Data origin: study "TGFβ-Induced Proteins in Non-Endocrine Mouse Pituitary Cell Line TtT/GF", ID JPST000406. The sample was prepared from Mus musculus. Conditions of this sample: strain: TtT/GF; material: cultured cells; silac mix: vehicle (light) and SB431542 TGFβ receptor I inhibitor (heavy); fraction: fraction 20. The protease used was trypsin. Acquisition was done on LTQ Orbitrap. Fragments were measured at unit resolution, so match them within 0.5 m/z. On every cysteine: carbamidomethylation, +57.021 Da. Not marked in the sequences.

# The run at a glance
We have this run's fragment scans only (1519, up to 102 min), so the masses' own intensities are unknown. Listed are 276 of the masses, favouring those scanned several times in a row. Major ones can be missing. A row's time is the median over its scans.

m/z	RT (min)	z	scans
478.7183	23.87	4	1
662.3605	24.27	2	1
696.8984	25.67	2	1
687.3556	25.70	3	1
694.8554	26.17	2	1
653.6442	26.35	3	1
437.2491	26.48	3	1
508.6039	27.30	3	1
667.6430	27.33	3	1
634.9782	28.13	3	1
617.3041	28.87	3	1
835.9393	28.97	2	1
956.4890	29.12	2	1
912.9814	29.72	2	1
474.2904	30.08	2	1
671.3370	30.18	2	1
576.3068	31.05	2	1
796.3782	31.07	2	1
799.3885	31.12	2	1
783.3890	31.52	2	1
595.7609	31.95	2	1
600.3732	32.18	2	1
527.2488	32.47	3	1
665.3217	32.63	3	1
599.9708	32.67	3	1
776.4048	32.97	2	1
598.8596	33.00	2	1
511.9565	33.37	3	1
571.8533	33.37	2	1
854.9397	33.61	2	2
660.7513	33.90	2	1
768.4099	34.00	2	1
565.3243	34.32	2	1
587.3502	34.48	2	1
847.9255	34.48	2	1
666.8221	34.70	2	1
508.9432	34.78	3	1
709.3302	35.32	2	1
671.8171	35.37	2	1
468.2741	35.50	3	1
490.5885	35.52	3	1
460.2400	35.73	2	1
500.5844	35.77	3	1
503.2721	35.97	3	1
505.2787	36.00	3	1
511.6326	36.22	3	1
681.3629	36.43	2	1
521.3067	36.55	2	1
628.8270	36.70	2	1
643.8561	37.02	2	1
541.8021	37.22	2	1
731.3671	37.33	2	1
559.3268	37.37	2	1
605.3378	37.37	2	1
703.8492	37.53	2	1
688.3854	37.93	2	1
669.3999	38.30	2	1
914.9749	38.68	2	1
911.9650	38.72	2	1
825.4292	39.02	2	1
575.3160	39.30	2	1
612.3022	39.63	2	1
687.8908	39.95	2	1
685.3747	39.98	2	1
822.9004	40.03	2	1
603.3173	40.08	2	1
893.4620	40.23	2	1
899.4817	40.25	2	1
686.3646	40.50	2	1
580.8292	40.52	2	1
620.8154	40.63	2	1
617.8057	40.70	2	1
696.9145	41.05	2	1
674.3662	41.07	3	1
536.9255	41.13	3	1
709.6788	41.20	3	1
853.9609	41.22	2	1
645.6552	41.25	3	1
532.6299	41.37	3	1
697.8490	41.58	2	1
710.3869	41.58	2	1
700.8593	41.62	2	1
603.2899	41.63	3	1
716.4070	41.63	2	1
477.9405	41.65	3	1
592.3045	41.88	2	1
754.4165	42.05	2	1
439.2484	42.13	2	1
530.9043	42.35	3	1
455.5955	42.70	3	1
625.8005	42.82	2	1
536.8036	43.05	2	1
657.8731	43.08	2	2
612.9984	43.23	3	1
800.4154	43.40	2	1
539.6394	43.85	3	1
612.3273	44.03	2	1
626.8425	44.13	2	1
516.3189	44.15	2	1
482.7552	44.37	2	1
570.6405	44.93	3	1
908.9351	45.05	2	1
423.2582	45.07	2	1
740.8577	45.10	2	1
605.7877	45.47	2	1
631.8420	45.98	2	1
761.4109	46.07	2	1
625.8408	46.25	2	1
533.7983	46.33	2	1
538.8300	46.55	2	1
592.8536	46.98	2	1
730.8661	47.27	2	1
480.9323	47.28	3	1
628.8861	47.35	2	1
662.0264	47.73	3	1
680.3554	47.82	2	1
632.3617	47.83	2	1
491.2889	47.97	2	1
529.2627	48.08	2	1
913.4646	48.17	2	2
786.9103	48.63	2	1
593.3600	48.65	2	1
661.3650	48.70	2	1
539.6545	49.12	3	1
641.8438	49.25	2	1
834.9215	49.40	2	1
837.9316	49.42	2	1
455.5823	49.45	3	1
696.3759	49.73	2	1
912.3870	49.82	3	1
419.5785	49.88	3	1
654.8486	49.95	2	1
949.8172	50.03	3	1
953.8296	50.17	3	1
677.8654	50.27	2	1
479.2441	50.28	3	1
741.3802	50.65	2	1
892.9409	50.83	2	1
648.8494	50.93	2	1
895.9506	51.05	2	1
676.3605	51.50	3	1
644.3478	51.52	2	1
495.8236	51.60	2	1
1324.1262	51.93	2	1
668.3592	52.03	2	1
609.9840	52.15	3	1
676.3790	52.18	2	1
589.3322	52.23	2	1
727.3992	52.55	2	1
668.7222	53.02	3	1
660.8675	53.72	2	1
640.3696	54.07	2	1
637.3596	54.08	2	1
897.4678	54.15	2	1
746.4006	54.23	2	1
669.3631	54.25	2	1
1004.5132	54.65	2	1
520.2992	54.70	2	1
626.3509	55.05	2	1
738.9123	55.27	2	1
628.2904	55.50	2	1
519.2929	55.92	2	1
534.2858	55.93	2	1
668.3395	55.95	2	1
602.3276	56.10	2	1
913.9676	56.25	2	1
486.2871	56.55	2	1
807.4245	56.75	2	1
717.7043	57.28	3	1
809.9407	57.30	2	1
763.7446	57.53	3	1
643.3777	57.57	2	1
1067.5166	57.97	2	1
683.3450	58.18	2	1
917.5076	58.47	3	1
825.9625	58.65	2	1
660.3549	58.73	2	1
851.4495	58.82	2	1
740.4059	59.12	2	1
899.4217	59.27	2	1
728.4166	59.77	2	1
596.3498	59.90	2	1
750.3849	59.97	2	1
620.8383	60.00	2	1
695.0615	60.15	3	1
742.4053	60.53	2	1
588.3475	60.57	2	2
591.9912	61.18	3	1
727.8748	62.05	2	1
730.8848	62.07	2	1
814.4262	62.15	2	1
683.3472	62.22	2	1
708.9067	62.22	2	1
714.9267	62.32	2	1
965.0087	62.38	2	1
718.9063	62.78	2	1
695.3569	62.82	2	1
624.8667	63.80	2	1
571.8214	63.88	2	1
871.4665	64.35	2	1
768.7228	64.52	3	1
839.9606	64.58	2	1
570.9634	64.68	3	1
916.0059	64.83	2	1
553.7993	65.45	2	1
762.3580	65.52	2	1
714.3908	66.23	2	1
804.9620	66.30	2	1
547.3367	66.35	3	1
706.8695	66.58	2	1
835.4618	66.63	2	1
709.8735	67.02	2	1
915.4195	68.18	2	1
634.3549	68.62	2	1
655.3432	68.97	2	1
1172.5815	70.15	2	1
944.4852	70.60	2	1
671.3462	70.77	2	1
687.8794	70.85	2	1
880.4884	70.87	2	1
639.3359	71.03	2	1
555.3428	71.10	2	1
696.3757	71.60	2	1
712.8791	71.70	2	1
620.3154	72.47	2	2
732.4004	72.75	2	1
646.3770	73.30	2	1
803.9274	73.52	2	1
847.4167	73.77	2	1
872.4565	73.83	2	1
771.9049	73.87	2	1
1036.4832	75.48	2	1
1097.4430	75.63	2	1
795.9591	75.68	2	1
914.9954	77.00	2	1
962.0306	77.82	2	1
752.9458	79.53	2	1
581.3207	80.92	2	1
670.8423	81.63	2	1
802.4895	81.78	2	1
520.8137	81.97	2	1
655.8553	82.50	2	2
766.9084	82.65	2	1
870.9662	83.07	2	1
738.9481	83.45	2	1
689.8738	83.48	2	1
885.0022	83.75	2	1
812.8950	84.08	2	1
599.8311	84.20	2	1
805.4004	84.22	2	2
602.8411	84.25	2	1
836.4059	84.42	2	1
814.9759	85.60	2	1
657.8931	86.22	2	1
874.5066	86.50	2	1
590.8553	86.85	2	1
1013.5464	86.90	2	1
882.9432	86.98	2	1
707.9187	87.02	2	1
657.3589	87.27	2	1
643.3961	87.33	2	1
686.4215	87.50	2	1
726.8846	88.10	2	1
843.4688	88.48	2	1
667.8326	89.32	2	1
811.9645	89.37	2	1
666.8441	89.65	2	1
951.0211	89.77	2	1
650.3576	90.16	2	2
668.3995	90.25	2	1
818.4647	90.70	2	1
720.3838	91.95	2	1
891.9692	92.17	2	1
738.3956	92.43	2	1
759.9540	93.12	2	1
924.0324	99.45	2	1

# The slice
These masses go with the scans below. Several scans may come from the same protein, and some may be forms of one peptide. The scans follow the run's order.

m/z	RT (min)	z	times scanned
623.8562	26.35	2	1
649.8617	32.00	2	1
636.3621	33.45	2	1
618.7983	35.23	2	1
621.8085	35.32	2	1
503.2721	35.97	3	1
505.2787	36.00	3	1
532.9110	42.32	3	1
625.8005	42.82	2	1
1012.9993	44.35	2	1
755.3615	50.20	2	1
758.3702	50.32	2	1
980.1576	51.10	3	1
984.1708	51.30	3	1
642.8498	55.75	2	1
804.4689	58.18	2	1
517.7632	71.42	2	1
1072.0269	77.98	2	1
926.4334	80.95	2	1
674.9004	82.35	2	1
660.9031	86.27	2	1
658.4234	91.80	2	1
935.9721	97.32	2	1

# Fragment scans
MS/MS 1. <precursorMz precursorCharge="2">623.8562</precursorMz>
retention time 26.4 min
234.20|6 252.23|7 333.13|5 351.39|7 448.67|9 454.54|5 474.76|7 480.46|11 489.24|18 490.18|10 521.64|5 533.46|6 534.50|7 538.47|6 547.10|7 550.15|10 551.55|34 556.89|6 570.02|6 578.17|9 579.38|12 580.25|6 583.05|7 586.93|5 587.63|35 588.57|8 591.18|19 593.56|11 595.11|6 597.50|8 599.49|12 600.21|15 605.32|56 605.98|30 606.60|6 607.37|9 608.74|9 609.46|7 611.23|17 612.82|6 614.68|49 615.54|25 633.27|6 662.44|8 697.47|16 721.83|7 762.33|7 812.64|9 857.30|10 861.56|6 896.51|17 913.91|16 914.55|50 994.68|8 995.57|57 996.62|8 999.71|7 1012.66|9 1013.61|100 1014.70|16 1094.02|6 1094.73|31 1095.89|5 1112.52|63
Marked peaks: [(252.23, "y2"), (351.39, "y3"), (697.47, "y6"), (914.55, "y8"), (1013.61, "y9"), (1112.52, "y10"), (556.89, "y10++"), (896.51, "b8"), (995.57, "b9"), (1094.73, "b10"), (533.46, "b5-NH3"), (609.46, "a6"), (614.68, "parent-H2O++"), (1014.70, "y9 M+1"), (1095.89, "b10 M+1")]
Candidates, best first: {"K[Label:13C(6)]VVGCSCVVVK[Label:13C(6)]": "99%"}
Protein: Small ribosomal subunit protein eS12 (Rps12, P63323)

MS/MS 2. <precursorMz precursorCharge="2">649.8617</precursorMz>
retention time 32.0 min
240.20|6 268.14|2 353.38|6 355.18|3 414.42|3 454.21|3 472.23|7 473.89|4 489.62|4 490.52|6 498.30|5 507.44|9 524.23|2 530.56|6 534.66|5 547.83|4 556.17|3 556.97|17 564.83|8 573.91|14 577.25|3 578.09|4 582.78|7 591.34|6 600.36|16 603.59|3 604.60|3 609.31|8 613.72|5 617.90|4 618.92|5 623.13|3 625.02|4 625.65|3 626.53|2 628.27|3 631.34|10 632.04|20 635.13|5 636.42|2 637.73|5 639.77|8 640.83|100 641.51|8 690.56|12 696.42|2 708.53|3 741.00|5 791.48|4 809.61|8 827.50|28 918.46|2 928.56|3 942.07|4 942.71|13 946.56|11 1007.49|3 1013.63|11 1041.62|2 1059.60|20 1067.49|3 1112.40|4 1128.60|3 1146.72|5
Marked peaks: [(240.20, "y2"), (353.38, "y3"), (490.52, "y4"), (603.59, "y5"), (690.56, "y6"), (827.50, "y7"), (942.71, "y8"), (1013.63, "y9"), (507.44, "y9++"), (556.97, "y10++"), (600.36, "y11++"), (609.31, "b6"), (696.42, "b7"), (946.56, "b9"), (1059.60, "b10"), (1146.72, "b11"), (573.91, "b11++"), (268.14, "b3-H2O"), (454.21, "b5-H2O"), (591.34, "b6-H2O"), (791.48, "b8-H2O"), (928.56, "b9-H2O"), (1041.62, "b10-H2O"), (1128.60, "b11-H2O"), (809.61, "b8 or y7-H2O"), (640.83, "parent-H2O++")]
Candidates, best first: {"VSVADHSLHLSK[Label:13C(6)]": "99%"}
Protein: Peroxiredoxin-4 (Prdx4, O08807)

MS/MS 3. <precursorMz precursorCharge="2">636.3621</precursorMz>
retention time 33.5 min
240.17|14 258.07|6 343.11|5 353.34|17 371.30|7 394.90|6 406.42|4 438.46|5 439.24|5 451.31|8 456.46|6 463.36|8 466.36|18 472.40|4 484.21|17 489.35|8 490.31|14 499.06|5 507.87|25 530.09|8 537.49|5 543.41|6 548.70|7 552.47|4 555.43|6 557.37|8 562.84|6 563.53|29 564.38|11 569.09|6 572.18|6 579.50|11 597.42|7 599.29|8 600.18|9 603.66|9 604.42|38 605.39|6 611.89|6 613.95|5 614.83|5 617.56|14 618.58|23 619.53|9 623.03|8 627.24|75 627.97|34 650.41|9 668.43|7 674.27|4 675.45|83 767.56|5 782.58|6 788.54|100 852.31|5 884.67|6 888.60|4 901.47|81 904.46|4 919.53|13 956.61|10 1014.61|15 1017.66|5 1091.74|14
Marked peaks: [(490.31, "y4"), (604.42, "y5"), (675.45, "y6"), (788.54, "y7"), (394.90, "y7++"), (901.47, "y8"), (1014.61, "y9"), (507.87, "y9++"), (557.37, "y10++"), (258.07, "b3"), (371.30, "b4"), (484.21, "b5"), (597.42, "b6"), (668.43, "b7"), (782.58, "b8"), (919.53, "b9"), (1091.74, "b11"), (472.40, "y4-H2O"), (884.67, "y8-NH3"), (240.17, "b3-H2O"), (466.36, "b5-H2O"), (579.50, "b6-H2O"), (650.41, "b7-H2O"), (456.46, "a5"), (353.34, "y3 or b4-H2O"), (451.31, "y8++ or b9-H2O++"), (627.24, "parent-H2O++"), (605.39, "y5 M+1")]
Candidates, best first: {"GTVIIIANHGDR[Label:13C(6)]": "99%"}
Protein: UTP--glucose-1-phosphate uridylyltransferase (Ugp2, Q91ZJ5)

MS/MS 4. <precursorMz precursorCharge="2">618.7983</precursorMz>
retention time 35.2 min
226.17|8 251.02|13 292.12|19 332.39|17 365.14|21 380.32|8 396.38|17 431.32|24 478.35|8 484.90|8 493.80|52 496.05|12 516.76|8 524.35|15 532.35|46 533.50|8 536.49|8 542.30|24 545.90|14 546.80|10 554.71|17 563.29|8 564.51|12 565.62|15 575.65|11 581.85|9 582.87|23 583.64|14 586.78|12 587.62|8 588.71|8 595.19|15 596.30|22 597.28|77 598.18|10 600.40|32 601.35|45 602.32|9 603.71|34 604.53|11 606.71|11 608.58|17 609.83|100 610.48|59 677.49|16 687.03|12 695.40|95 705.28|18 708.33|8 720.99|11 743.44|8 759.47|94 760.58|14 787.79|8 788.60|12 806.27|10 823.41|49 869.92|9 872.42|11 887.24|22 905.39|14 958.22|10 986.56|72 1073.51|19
Marked peaks: [(431.32, "y4"), (532.35, "y5"), (695.40, "y6"), (823.41, "y7"), (986.56, "y8"), (493.80, "y8++"), (251.02, "b2"), (542.30, "b4"), (705.28, "b5"), (905.39, "b7"), (524.35, "b4-H2O"), (1073.51, "y9 or b9-NH3"), (609.83, "parent-H2O++"), (533.50, "y5 M+1")]
Candidates, best first: {"YSYQYTVANK": "99%"}
Protein: Endoplasmic reticulum-Golgi intermediate compartment protein 1 (Ergic1, Q9DC16)

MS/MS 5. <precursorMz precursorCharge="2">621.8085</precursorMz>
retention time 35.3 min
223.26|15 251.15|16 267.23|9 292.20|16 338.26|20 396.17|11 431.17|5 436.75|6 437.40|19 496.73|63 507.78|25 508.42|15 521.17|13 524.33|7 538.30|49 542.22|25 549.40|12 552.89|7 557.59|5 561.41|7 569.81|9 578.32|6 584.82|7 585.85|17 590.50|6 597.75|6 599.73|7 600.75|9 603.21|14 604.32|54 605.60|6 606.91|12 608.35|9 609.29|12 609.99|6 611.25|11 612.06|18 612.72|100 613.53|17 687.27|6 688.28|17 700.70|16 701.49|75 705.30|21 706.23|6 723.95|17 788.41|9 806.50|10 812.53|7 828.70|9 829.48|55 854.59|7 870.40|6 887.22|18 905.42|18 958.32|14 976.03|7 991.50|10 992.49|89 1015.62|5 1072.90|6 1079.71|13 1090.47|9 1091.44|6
Compared with scan 4, the neutral mass is about 6.02 Da heavier. The peaks in common include scan 4's b2, b4, b5 and b7. Shifted by that mass: scan 4's y4 to 437.40, y5 to 538.30, y6 to 701.49, y7 to 829.48, y8 to 992.49.
Marked peaks: [(267.23, "y2"), (338.26, "y3"), (437.40, "y4"), (538.30, "y5"), (701.49, "y6"), (829.48, "y7"), (992.49, "y8"), (496.73, "y8++"), (1079.71, "y9"), (251.15, "b2"), (542.22, "b4"), (705.30, "b5"), (806.50, "b6"), (905.42, "b7"), (1090.47, "b9"), (812.53, "y7-NH3"), (396.17, "b3-H2O"), (524.33, "b4-H2O"), (687.27, "b5-H2O"), (688.28, "b5-NH3"), (788.41, "b6-H2O"), (223.26, "a2"), (612.72, "parent-H2O++"), (706.23, "b5 M+1"), (1091.44, "b9 M+1")]
Candidates, best first: {"YSYQYTVANK[Label:13C(6)]": "99%"}
Protein: Endoplasmic reticulum-Golgi intermediate compartment protein 1 (Ergic1, Q9DC16)

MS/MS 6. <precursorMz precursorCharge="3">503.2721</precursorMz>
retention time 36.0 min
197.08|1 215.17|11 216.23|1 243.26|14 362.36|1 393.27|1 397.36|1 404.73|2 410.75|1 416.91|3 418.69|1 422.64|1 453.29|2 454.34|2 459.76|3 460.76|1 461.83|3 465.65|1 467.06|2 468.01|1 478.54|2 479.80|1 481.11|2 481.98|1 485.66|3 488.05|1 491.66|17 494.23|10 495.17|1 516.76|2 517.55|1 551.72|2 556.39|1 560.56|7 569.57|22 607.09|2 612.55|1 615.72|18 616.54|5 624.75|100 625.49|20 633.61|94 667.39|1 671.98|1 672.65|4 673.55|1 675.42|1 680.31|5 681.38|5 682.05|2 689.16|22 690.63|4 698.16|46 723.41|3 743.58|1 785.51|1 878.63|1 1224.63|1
Marked peaks: [(461.83, "y7++"), (569.57, "y9++"), (633.61, "y10++"), (698.16, "y11++"), (243.26, "b2"), (723.41, "b6"), (560.56, "y9-H2O++"), (624.75, "y10-H2O++"), (689.16, "y11-H2O++"), (215.17, "a2")]
Candidates, best first: {"IEQSQHLFQIHK": "99%"}
Protein: Arfaptin-1 (Arfip1, G5E8V9)

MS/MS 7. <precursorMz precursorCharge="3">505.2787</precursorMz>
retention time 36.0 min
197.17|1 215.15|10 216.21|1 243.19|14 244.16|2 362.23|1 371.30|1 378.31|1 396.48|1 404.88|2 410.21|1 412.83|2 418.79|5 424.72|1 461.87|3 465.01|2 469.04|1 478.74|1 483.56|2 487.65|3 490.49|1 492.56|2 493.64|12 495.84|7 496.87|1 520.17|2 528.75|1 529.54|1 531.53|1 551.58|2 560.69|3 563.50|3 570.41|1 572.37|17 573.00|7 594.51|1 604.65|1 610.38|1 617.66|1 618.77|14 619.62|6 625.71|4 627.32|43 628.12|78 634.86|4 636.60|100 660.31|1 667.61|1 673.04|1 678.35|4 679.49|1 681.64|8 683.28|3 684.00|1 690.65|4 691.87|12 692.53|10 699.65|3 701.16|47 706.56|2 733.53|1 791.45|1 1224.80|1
Relative to scan 6, this peptide measures about 6.02 Da heavier. Recurring here: that scan's b2. Moved by the same mass, divided by the ion's charge: that scan's y7++ to 465.01, y9++ to 572.37, y10++ to 636.60, y11++ to 701.16.
Marked peaks: [(678.35, "y5"), (465.01, "y7++"), (572.37, "y9++"), (636.60, "y10++"), (701.16, "y11++"), (243.19, "b2"), (492.56, "b8++"), (681.64, "b11++"), (563.50, "y9-H2O++"), (627.32, "y10-H2O++"), (691.87, "y11-H2O++"), (215.15, "a2"), (679.49, "y5 M+1")]
Candidates, best first: {"IEQSQHLFQIHK[Label:13C(6)]": "99%"}
Protein: Arfaptin-1 (Arfip1, G5E8V9)

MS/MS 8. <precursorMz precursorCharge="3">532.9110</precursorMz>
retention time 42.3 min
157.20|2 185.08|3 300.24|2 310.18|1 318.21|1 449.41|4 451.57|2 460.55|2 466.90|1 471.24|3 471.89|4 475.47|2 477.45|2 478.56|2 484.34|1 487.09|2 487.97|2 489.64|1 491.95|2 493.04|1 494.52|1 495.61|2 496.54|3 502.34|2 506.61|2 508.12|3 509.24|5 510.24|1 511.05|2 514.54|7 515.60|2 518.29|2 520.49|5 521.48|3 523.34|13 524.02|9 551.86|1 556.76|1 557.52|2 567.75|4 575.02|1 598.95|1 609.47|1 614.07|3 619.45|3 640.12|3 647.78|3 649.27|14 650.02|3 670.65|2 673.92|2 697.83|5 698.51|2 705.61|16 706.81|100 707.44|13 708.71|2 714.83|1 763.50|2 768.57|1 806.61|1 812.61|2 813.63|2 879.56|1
Marked peaks: [(449.41, "y3"), (619.45, "y5"), (567.75, "y9++"), (649.27, "y10++"), (706.81, "y11++"), (185.08, "b2"), (518.29, "b9++")]
Candidates, best first: {"ALDYCHSMGIMHR[Label:13C(6)]": "99%"}
Protein: Casein kinase II subunit alpha (Csnk2a1, Q60737)

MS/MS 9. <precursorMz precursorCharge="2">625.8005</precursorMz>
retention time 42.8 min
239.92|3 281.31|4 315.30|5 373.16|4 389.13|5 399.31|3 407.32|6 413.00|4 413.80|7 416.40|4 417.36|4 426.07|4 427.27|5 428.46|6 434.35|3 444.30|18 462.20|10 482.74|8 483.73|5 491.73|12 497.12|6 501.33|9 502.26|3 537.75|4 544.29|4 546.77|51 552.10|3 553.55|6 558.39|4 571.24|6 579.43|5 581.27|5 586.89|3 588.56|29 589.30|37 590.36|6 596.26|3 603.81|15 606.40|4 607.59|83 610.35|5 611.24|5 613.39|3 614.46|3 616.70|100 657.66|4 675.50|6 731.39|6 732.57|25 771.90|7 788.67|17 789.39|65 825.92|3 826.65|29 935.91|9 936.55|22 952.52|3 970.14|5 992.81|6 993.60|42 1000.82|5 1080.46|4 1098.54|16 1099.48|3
Marked peaks: [(281.31, "y2"), (428.46, "y3"), (588.56, "y4"), (675.50, "y5"), (732.57, "y6"), (789.39, "y7"), (936.55, "y8"), (993.60, "y9"), (546.77, "y10++"), (315.30, "b4"), (462.20, "b5"), (1098.54, "b11"), (444.30, "b5-H2O"), (501.33, "b6-H2O"), (558.39, "b7-H2O"), (952.52, "b10-H2O"), (434.35, "a5"), (616.70, "parent-H2O++"), (502.26, "b6-H2O M+1"), (1099.48, "b11 M+1")]
Candidates, best first: {"ASVGFGGSCFQK[Label:13C(6)]": "99%"}
Protein: UDP-glucose 6-dehydrogenase (Ugdh, O70475)

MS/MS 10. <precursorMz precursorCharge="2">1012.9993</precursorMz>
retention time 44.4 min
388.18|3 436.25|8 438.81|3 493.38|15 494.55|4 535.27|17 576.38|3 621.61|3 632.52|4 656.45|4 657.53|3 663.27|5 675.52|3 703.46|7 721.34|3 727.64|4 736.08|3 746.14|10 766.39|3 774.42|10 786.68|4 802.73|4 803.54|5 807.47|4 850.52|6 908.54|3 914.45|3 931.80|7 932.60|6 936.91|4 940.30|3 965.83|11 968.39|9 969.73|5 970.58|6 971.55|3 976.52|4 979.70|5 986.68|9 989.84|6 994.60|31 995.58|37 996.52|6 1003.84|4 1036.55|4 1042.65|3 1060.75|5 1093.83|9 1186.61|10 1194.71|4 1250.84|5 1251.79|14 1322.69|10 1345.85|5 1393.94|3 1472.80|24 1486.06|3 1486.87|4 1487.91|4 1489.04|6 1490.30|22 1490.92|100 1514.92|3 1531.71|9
Marked peaks: [(576.38, "y6"), (807.47, "y9"), (908.54, "y10"), (965.83, "y11"), (1036.55, "y12"), (1093.83, "y13"), (1194.71, "y14"), (1251.79, "y15"), (1322.69, "y16"), (1393.94, "y17"), (1490.92, "y18"), (746.14, "y18++"), (436.25, "b3"), (535.27, "b4"), (632.52, "b5"), (703.46, "b6"), (774.42, "b7"), (1060.75, "b11"), (1472.80, "y18-H2O"), (914.45, "b9-H2O"), (1042.65, "b11-H2O"), (1345.85, "b15-NH3"), (675.52, "a6"), (803.54, "a8")]
Candidates, best first: {"FCQVPAAGTGAGTGSSGPGLAR[Label:13C(6)]": "99%"}
Protein: Latent-transforming growth factor beta-binding protein 3 (Ltbp3, Q61810)

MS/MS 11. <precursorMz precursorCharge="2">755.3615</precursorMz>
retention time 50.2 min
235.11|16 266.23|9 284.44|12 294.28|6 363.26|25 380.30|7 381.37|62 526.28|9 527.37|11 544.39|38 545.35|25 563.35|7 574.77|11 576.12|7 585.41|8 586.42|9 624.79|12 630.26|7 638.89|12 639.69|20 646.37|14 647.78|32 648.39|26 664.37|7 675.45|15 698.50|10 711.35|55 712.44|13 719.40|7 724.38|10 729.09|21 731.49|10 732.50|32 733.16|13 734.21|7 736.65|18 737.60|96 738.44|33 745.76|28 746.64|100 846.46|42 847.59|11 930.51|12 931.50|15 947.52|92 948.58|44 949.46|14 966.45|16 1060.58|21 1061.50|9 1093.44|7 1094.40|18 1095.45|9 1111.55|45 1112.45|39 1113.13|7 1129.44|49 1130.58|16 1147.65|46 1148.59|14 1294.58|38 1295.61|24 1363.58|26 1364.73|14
Marked peaks: [(381.37, "y3"), (544.39, "y4"), (675.45, "y5"), (732.50, "y6"), (846.46, "y7"), (947.52, "y8"), (1060.58, "y9"), (1147.65, "y10"), (1294.58, "y11"), (647.78, "y11++"), (363.26, "b3"), (563.35, "b5"), (664.37, "b6"), (966.45, "b9"), (1129.44, "b10"), (1363.58, "b12"), (266.23, "y2-H2O"), (526.28, "y4-H2O"), (527.37, "y4-NH3"), (930.51, "y8-NH3"), (638.89, "y11-H2O++"), (646.37, "b6-H2O"), (1111.55, "b10-H2O"), (746.64, "parent-H2O++"), (847.59, "y7 M+1"), (948.58, "y8 M+1"), (1061.50, "y9 M+1"), (1112.45, "b10-H2O M+1"), (1148.59, "y10 M+1"), (1295.61, "y11 M+1"), (1364.73, "b12 M+1")]
Candidates, best first: {"SQFSLTNGMYPHK": "99%"}
Protein: Large ribosomal subunit protein eL6 (Rpl6, P47911)

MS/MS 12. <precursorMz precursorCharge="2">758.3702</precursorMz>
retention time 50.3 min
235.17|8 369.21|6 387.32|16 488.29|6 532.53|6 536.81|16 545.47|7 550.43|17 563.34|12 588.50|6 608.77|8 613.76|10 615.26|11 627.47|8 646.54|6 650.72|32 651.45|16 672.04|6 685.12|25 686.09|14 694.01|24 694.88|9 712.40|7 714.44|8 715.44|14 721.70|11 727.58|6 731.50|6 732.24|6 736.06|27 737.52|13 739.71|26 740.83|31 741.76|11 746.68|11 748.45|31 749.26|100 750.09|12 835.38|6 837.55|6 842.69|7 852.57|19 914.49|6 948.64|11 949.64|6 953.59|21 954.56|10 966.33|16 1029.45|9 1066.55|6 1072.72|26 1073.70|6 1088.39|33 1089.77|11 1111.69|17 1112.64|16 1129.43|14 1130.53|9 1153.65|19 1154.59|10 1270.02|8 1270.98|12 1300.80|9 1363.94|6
Relative to scan 11, this peptide measures about 6.02 Da heavier. Recurring here: that scan's b5, b9 and b10. Moved by the same mass: scan 11's y3 to 387.32, y4 to 550.43, y7 to 852.57, y8 to 953.59, y9 to 1066.55.
Marked peaks: [(387.32, "y3"), (550.43, "y4"), (852.57, "y7"), (953.59, "y8"), (1066.55, "y9"), (1153.65, "y10"), (1300.80, "y11"), (650.72, "y11++"), (563.34, "b5"), (966.33, "b9"), (1129.43, "b10"), (369.21, "y3-H2O"), (532.53, "y4-H2O"), (545.47, "b5-H2O"), (646.54, "b6-H2O"), (948.64, "b9-H2O"), (1111.69, "b10-H2O"), (749.26, "parent-H2O++"), (949.64, "b9-H2O M+1"), (954.56, "y8 M+1"), (1130.53, "b10 M+1"), (1154.59, "y10 M+1")]
Candidates, best first: {"SQFSLTNGMYPHK[Label:13C(6)]": "99%"}
Protein: Large ribosomal subunit protein eL6 (Rpl6, P47911)

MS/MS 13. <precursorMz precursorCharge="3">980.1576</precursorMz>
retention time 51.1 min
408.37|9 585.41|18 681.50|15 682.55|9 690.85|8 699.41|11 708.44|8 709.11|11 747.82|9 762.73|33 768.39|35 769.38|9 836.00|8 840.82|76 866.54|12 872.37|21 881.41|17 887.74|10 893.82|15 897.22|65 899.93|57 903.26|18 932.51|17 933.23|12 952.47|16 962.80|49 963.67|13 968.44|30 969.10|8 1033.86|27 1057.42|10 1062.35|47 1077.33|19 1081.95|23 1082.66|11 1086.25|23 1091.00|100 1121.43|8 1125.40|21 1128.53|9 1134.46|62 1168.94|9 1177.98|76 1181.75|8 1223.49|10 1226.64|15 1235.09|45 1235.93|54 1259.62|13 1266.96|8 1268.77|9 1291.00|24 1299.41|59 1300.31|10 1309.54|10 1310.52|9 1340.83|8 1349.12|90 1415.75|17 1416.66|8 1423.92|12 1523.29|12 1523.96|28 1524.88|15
Marked peaks: [(408.37, "y4"), (681.50, "y7"), (768.39, "y8"), (881.41, "y9"), (952.47, "y10"), (1181.75, "y12"), (1268.77, "y13"), (1523.96, "y16"), (762.73, "y16++"), (840.82, "y17++"), (897.22, "y18++"), (932.51, "y19++"), (1033.86, "y21++"), (1062.35, "y22++"), (1091.00, "y23++"), (1134.46, "y24++"), (1177.98, "y25++"), (1235.09, "y26++"), (1299.41, "y27++"), (1349.12, "y28++"), (899.93, "y28+++"), (585.41, "b5"), (1259.62, "b13"), (1415.75, "b14"), (836.00, "b17++"), (1086.25, "b22++"), (1128.53, "b12-H2O"), (1077.33, "b22-H2O++"), (708.44, "b14++ or y22+++"), (769.38, "y8 M+1"), (1416.66, "b14 M+1"), (1524.88, "y16 M+1")]
Candidates, best first: {"IEVQDSSGGTTALRPSASTQALSSSVSSSK": "99%"}
Protein: DNA damage-binding protein 1 (Ddb1, Q3U1J4)

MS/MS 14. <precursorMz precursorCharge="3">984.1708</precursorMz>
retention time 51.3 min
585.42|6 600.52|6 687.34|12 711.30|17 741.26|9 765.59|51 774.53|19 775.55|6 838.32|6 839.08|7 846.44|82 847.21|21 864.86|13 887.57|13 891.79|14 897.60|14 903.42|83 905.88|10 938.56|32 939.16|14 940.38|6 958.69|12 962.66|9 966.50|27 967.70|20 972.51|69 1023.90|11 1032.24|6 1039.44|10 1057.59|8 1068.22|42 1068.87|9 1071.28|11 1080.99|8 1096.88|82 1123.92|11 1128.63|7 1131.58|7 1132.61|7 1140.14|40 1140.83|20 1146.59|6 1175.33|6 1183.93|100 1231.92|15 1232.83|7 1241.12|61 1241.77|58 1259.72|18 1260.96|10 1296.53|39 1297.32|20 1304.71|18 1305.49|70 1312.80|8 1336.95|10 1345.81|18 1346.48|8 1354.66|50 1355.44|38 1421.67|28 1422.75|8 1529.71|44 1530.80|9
Relative to scan 13, the neutral mass is about 12.04 Da heavier. The peaks in common include scan 13's b5 and b13. Shifted by that mass, divided by the ion's charge: that scan's y17++ to 846.44, y18++ to 903.42, y19++ to 938.56, y22++ to 1068.22, y23++ to 1096.88.
Marked peaks: [(600.52, "y6"), (687.34, "y7"), (774.53, "y8"), (887.57, "y9"), (958.69, "y10"), (1345.81, "y14"), (765.59, "y16++"), (846.44, "y17++"), (903.42, "y18++"), (938.56, "y19++"), (1068.22, "y22++"), (1096.88, "y23++"), (1140.14, "y24++"), (1183.93, "y25++"), (1241.12, "y26++"), (1305.49, "y27++"), (1354.66, "y28++"), (585.42, "b5"), (1146.59, "b12"), (1259.72, "b13"), (839.08, "b17++"), (1132.61, "b23++"), (1312.80, "b27++"), (1057.59, "b11-H2O"), (1128.63, "b12-H2O"), (775.55, "y8 M+1")]
Candidates, best first: {"IEVQDSSGGTTALR[Label:13C(6)]PSASTQALSSSVSSSK[Label:13C(6)]": "99%"}
Protein: DNA damage-binding protein 1 (Ddb1, Q3U1J4)

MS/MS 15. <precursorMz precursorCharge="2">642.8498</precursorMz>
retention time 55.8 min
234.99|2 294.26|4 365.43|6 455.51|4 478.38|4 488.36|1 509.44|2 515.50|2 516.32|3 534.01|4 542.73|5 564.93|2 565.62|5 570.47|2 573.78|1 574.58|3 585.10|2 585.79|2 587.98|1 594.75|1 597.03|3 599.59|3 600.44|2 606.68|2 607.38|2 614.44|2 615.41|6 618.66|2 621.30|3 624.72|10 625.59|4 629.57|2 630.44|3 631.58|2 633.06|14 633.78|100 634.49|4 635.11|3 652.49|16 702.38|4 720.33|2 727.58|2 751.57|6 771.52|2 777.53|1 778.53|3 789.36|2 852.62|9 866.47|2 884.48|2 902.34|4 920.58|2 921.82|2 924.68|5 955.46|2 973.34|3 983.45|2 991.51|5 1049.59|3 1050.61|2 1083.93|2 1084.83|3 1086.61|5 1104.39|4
Marked peaks: [(294.26, "y2"), (365.43, "y3"), (478.38, "y4"), (565.62, "y5"), (652.49, "y6"), (751.57, "y7"), (852.62, "y8"), (1084.83, "y10"), (607.38, "y11++"), (633.06, "b6"), (920.58, "b9"), (991.51, "b10"), (516.32, "b5-H2O"), (615.41, "b6-H2O"), (702.38, "b7-H2O"), (1086.61, "b11-H2O"), (633.78, "parent-H2O++")]
Candidates, best first: {"AETMTVSSLAIR[Label:13C(6)]": "99%"}
Protein: Band 4.1-like protein 1 (Epb41l1, Q9Z2H5)

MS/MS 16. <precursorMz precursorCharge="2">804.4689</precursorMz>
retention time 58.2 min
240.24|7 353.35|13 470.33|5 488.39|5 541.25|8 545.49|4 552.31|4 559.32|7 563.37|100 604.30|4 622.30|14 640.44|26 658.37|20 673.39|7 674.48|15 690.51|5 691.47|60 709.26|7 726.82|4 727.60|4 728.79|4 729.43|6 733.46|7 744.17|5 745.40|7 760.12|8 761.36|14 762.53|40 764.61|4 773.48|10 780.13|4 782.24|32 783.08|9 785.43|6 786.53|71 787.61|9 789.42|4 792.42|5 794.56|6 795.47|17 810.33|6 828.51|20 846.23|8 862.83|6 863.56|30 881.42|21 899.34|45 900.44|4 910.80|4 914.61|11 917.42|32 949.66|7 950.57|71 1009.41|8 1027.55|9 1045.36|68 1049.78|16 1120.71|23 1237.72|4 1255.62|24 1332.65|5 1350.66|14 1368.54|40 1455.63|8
Marked peaks: [(240.24, "y2"), (353.35, "y3"), (563.37, "y5"), (691.47, "y6"), (762.53, "y7"), (863.56, "y8"), (950.57, "y9"), (1049.78, "y10"), (1120.71, "y11"), (488.39, "b5"), (559.32, "b6"), (658.37, "b7"), (745.40, "b8"), (917.42, "b10"), (1255.62, "b13"), (545.49, "y5-H2O"), (673.39, "y6-H2O"), (674.48, "y6-NH3"), (470.33, "b5-H2O"), (541.25, "b6-H2O"), (640.44, "b7-H2O"), (828.51, "b9-H2O"), (1027.55, "b11-H2O"), (1237.72, "b13-H2O"), (1350.66, "b14-H2O"), (795.47, "parent-H2O++")]
Candidates, best first: {"TLTTAAVSTAQPILSK[Label:13C(6)]": "99%"}
Protein: Perilipin-3 (Plin3, Q9DBG5)

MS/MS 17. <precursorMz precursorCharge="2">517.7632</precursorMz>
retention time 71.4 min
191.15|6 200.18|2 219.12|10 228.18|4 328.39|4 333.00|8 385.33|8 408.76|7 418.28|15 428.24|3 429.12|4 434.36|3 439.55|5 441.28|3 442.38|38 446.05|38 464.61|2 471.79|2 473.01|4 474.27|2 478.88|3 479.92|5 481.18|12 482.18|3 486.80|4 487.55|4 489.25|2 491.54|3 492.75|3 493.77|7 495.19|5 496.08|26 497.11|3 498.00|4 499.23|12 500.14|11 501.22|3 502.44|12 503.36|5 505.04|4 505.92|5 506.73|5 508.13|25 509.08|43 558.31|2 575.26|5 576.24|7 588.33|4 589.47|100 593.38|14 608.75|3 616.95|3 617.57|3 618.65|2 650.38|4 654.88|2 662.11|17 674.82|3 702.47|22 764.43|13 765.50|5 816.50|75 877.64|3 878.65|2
Marked peaks: [(328.39, "y2"), (385.33, "y3"), (442.38, "y4"), (589.47, "y5"), (702.47, "y6"), (816.50, "y7"), (219.12, "b2"), (593.38, "b5"), (650.38, "b6"), (428.24, "b4-H2O"), (575.26, "b5-H2O"), (576.24, "b5-NH3"), (191.15, "a2"), (418.28, "a4"), (509.08, "parent-H2O++")]
Candidates, best first: {"SMNIFGGFR[Label:13C(6)]": "99%"}
Protein: Mitochondrial adenyl nucleotide antiporter SLC25A24 (Slc25a24, Q8BMD8)

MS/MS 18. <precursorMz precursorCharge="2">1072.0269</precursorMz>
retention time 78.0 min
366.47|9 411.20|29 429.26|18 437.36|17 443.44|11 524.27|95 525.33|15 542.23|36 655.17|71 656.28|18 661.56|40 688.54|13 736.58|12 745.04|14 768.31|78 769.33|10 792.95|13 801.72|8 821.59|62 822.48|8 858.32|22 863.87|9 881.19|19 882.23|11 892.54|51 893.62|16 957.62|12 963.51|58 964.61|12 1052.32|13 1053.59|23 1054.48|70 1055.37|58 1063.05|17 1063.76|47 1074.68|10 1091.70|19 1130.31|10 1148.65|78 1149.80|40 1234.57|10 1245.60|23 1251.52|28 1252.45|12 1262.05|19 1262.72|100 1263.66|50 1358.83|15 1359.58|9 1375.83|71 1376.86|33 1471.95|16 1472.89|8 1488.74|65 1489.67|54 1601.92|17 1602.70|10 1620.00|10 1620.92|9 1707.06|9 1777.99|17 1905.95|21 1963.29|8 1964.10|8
Marked peaks: none made
Candidates, best first: no confident match

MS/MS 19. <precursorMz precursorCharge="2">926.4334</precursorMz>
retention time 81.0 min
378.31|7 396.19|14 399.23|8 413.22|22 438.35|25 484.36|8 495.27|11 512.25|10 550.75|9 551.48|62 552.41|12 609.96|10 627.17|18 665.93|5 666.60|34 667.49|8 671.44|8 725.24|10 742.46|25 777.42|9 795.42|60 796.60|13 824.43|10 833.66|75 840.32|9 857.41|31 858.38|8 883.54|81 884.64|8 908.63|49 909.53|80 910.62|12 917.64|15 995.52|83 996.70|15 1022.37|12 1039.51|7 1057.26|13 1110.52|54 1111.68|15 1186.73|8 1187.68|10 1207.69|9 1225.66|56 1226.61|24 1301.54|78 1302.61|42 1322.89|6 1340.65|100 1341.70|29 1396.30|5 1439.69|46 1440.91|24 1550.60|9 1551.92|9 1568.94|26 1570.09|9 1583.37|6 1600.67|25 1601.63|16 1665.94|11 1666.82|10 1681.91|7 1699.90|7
Marked peaks: [(438.35, "y4"), (551.48, "y5"), (666.60, "y6"), (795.42, "y7"), (908.63, "y8"), (995.52, "y9"), (1110.52, "y10"), (1225.66, "y11"), (1340.65, "y12"), (1439.69, "y13"), (1665.94, "y15"), (833.66, "y15++"), (413.22, "b3"), (512.25, "b4"), (627.17, "b5"), (742.46, "b6"), (857.41, "b7"), (1301.54, "b11"), (1600.67, "b14"), (1699.90, "b15"), (777.42, "y7-H2O"), (1207.69, "y11-H2O"), (824.43, "y15-H2O++"), (396.19, "b3-NH3"), (495.27, "b4-NH3"), (840.32, "b7-NH3"), (1039.51, "b9-H2O"), (1681.91, "b15-H2O"), (484.36, "a4"), (917.64, "parent-H2O++"), (552.41, "y5 M+1"), (667.49, "y6 M+1"), (796.60, "y7 M+1"), (858.38, "b7 M+1"), (996.70, "y9 M+1"), (1111.68, "y10 M+1"), (1226.61, "y11 M+1"), (1302.61, "b11 M+1"), (1341.70, "y12 M+1"), (1601.63, "b14 M+1"), (1666.82, "y15 M+1")]
Candidates, best first: {"WPEVDDDSIEDLGEVK[Label:13C(6)]": "99%"}
Protein: Density-regulated protein (Denr, Q9CQJ6)

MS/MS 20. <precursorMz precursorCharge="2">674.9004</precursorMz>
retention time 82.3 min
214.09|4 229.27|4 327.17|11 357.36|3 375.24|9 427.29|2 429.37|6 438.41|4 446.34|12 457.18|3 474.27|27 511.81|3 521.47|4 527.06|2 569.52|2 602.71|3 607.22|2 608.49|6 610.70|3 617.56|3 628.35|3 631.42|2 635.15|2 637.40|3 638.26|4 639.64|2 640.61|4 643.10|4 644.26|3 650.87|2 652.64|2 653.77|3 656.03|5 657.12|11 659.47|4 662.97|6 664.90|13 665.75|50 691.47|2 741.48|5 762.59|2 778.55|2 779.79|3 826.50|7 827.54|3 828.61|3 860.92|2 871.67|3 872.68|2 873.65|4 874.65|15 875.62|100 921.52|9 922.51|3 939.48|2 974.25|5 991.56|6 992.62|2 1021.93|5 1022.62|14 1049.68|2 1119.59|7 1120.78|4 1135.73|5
Marked peaks: [(521.47, "y5"), (608.49, "y6"), (778.55, "y8"), (875.62, "y9"), (1022.62, "y10"), (511.81, "y10++"), (1135.73, "y11"), (214.09, "b2"), (327.17, "b3"), (474.27, "b4"), (628.35, "b6"), (741.48, "b7"), (828.61, "b8"), (457.18, "b4-NH3"), (446.34, "a4"), (665.75, "parent-H2O++")]
Candidates, best first: {"VNLFPGLSPSALK[Label:13C(6)]": "99%"}
Protein: 182 kDa tankyrase-1-binding protein (Tnks1bp1, P58871)

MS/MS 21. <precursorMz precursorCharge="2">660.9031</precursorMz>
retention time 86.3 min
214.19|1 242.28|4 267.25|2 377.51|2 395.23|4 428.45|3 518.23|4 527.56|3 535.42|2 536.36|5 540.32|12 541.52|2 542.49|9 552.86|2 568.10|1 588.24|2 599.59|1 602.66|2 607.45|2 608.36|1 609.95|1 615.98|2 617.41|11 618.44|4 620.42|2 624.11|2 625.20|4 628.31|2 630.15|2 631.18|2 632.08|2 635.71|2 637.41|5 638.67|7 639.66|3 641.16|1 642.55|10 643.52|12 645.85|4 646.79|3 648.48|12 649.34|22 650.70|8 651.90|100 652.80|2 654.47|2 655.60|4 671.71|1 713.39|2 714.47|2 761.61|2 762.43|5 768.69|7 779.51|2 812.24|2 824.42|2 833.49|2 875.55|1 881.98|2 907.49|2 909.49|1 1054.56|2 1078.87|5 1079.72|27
Marked peaks: [(395.23, "y4"), (542.49, "y5"), (655.60, "y6"), (768.69, "y7"), (1079.72, "y10"), (540.32, "y10++"), (242.28, "b2"), (779.51, "b7"), (535.42, "b5-H2O"), (536.36, "b5-NH3"), (648.48, "b6-H2O"), (649.34, "b6-NH3"), (651.90, "parent-H2O++")]
Candidates, best first: {"QLPTLILFQGGK[Label:13C(6)]": "99%"}
Protein: Thioredoxin-related transmembrane protein 2 (Tmx2, Q9D710)

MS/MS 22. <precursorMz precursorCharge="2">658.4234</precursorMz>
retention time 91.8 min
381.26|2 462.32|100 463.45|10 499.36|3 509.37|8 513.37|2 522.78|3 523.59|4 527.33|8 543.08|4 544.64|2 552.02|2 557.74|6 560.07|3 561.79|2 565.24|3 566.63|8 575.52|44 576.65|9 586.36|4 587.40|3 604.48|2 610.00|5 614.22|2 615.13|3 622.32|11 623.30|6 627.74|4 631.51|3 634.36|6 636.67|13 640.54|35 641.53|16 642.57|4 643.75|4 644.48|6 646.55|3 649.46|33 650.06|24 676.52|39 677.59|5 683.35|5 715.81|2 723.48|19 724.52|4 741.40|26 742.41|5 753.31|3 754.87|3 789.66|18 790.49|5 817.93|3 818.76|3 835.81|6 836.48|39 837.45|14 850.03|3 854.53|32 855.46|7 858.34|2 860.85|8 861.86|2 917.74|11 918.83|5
Marked peaks: [(462.32, "y4"), (575.52, "y5"), (676.52, "y6"), (789.66, "y7"), (917.74, "y9"), (566.63, "y11++"), (527.33, "b6"), (640.54, "b7"), (741.40, "b8"), (854.53, "b9"), (381.26, "b4-H2O"), (509.37, "b6-H2O"), (723.48, "b8-H2O"), (649.46, "parent-H2O++"), (463.45, "y4 M+1"), (576.65, "y5 M+1"), (641.53, "b7 M+1"), (677.59, "y6 M+1"), (724.52, "b8-H2O M+1"), (742.41, "b8 M+1"), (790.49, "y7 M+1"), (855.46, "b9 M+1"), (918.83, "y9 M+1")]
Candidates, best first: {"ALTLGALTLPLAR[Label:13C(6)]": "99%"}
Protein: Extended synaptotagmin-1 (Esyt1, Q3U7R1)

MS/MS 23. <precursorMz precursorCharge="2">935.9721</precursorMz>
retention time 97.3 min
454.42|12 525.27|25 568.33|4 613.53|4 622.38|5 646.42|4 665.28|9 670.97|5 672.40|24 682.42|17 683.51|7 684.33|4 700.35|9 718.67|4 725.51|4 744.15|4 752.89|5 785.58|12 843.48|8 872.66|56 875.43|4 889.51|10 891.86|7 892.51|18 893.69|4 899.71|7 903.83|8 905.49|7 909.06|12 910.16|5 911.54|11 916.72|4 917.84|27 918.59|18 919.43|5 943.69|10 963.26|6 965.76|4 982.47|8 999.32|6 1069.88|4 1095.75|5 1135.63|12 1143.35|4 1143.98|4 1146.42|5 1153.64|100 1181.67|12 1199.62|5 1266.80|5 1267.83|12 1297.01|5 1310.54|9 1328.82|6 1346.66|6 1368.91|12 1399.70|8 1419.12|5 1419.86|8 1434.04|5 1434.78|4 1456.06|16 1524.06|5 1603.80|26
Marked peaks: [(454.42, "y3"), (525.27, "y4"), (672.40, "y5"), (785.58, "y6"), (872.66, "y7"), (943.69, "y8"), (1153.64, "y10"), (1267.83, "y11"), (1368.91, "y12"), (1456.06, "y13"), (1199.62, "b12"), (1346.66, "b13"), (1603.80, "b15"), (1135.63, "y10-H2O"), (700.35, "b7-H2O"), (911.54, "b9-NH3"), (982.47, "b10-NH3"), (1181.67, "b12-H2O"), (1328.82, "b13-H2O"), (1399.70, "b14-H2O")]
Candidates, best first: {"GQETSTNPIASIFAWSR[Label:13C(6)]": "99%"}
Protein: Isocitrate dehydrogenase [NADP] cytoplasmic (Idh1, O88844)

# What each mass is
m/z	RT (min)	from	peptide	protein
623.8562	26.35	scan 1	K[Label:13C(6)]VVGCSCVVVK[Label:13C(6)]	Rps12
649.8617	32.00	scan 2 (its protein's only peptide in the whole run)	VSVADHSLHLSK[Label:13C(6)]	Prdx4 (rests on one peptide)
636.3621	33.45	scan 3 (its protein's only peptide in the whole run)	GTVIIIANHGDR[Label:13C(6)]	Ugp2 (rests on one peptide)
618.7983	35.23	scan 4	YSYQYTVANK	Ergic1
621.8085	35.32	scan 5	YSYQYTVANK[Label:13C(6)]	Ergic1
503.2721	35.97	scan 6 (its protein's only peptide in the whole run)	IEQSQHLFQIHK	Arfip1 (rests on one peptide)
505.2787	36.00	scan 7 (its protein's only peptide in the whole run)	IEQSQHLFQIHK[Label:13C(6)]	Arfip1 (rests on one peptide)
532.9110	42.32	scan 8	ALDYCHSMGIMHR[Label:13C(6)]	Csnk2a1
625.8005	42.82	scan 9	ASVGFGGSCFQK[Label:13C(6)]	Ugdh
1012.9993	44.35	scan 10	FCQVPAAGTGAGTGSSGPGLAR[Label:13C(6)]	Ltbp3
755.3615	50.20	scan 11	SQFSLTNGMYPHK	Rpl6
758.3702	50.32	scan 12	SQFSLTNGMYPHK[Label:13C(6)]	Rpl6
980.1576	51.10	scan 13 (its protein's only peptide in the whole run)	IEVQDSSGGTTALRPSASTQALSSSVSSSK	Ddb1 (rests on one peptide)
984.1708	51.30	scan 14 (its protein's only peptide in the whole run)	IEVQDSSGGTTALR[Label:13C(6)]PSASTQALSSSVSSSK[Label:13C(6)]	Ddb1 (rests on one peptide)
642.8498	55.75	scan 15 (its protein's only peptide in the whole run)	AETMTVSSLAIR[Label:13C(6)]	Epb41l1 (rests on one peptide)
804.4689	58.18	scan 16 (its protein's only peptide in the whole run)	TLTTAAVSTAQPILSK[Label:13C(6)]	Plin3 (rests on one peptide)
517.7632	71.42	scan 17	SMNIFGGFR[Label:13C(6)]	Slc25a24
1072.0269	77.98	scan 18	unknown	-
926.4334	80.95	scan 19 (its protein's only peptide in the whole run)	WPEVDDDSIEDLGEVK[Label:13C(6)]	Denr (rests on one peptide)
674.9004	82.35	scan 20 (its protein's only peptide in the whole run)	VNLFPGLSPSALK[Label:13C(6)]	Tnks1bp1 (rests on one peptide)
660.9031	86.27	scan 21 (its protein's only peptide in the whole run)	QLPTLILFQGGK[Label:13C(6)]	Tmx2 (rests on one peptide)
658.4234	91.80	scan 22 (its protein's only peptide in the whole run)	ALTLGALTLPLAR[Label:13C(6)]	Esyt1 (rests on one peptide)
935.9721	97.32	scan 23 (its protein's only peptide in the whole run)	GQETSTNPIASIFAWSR[Label:13C(6)]	Idh1 (rests on one peptide)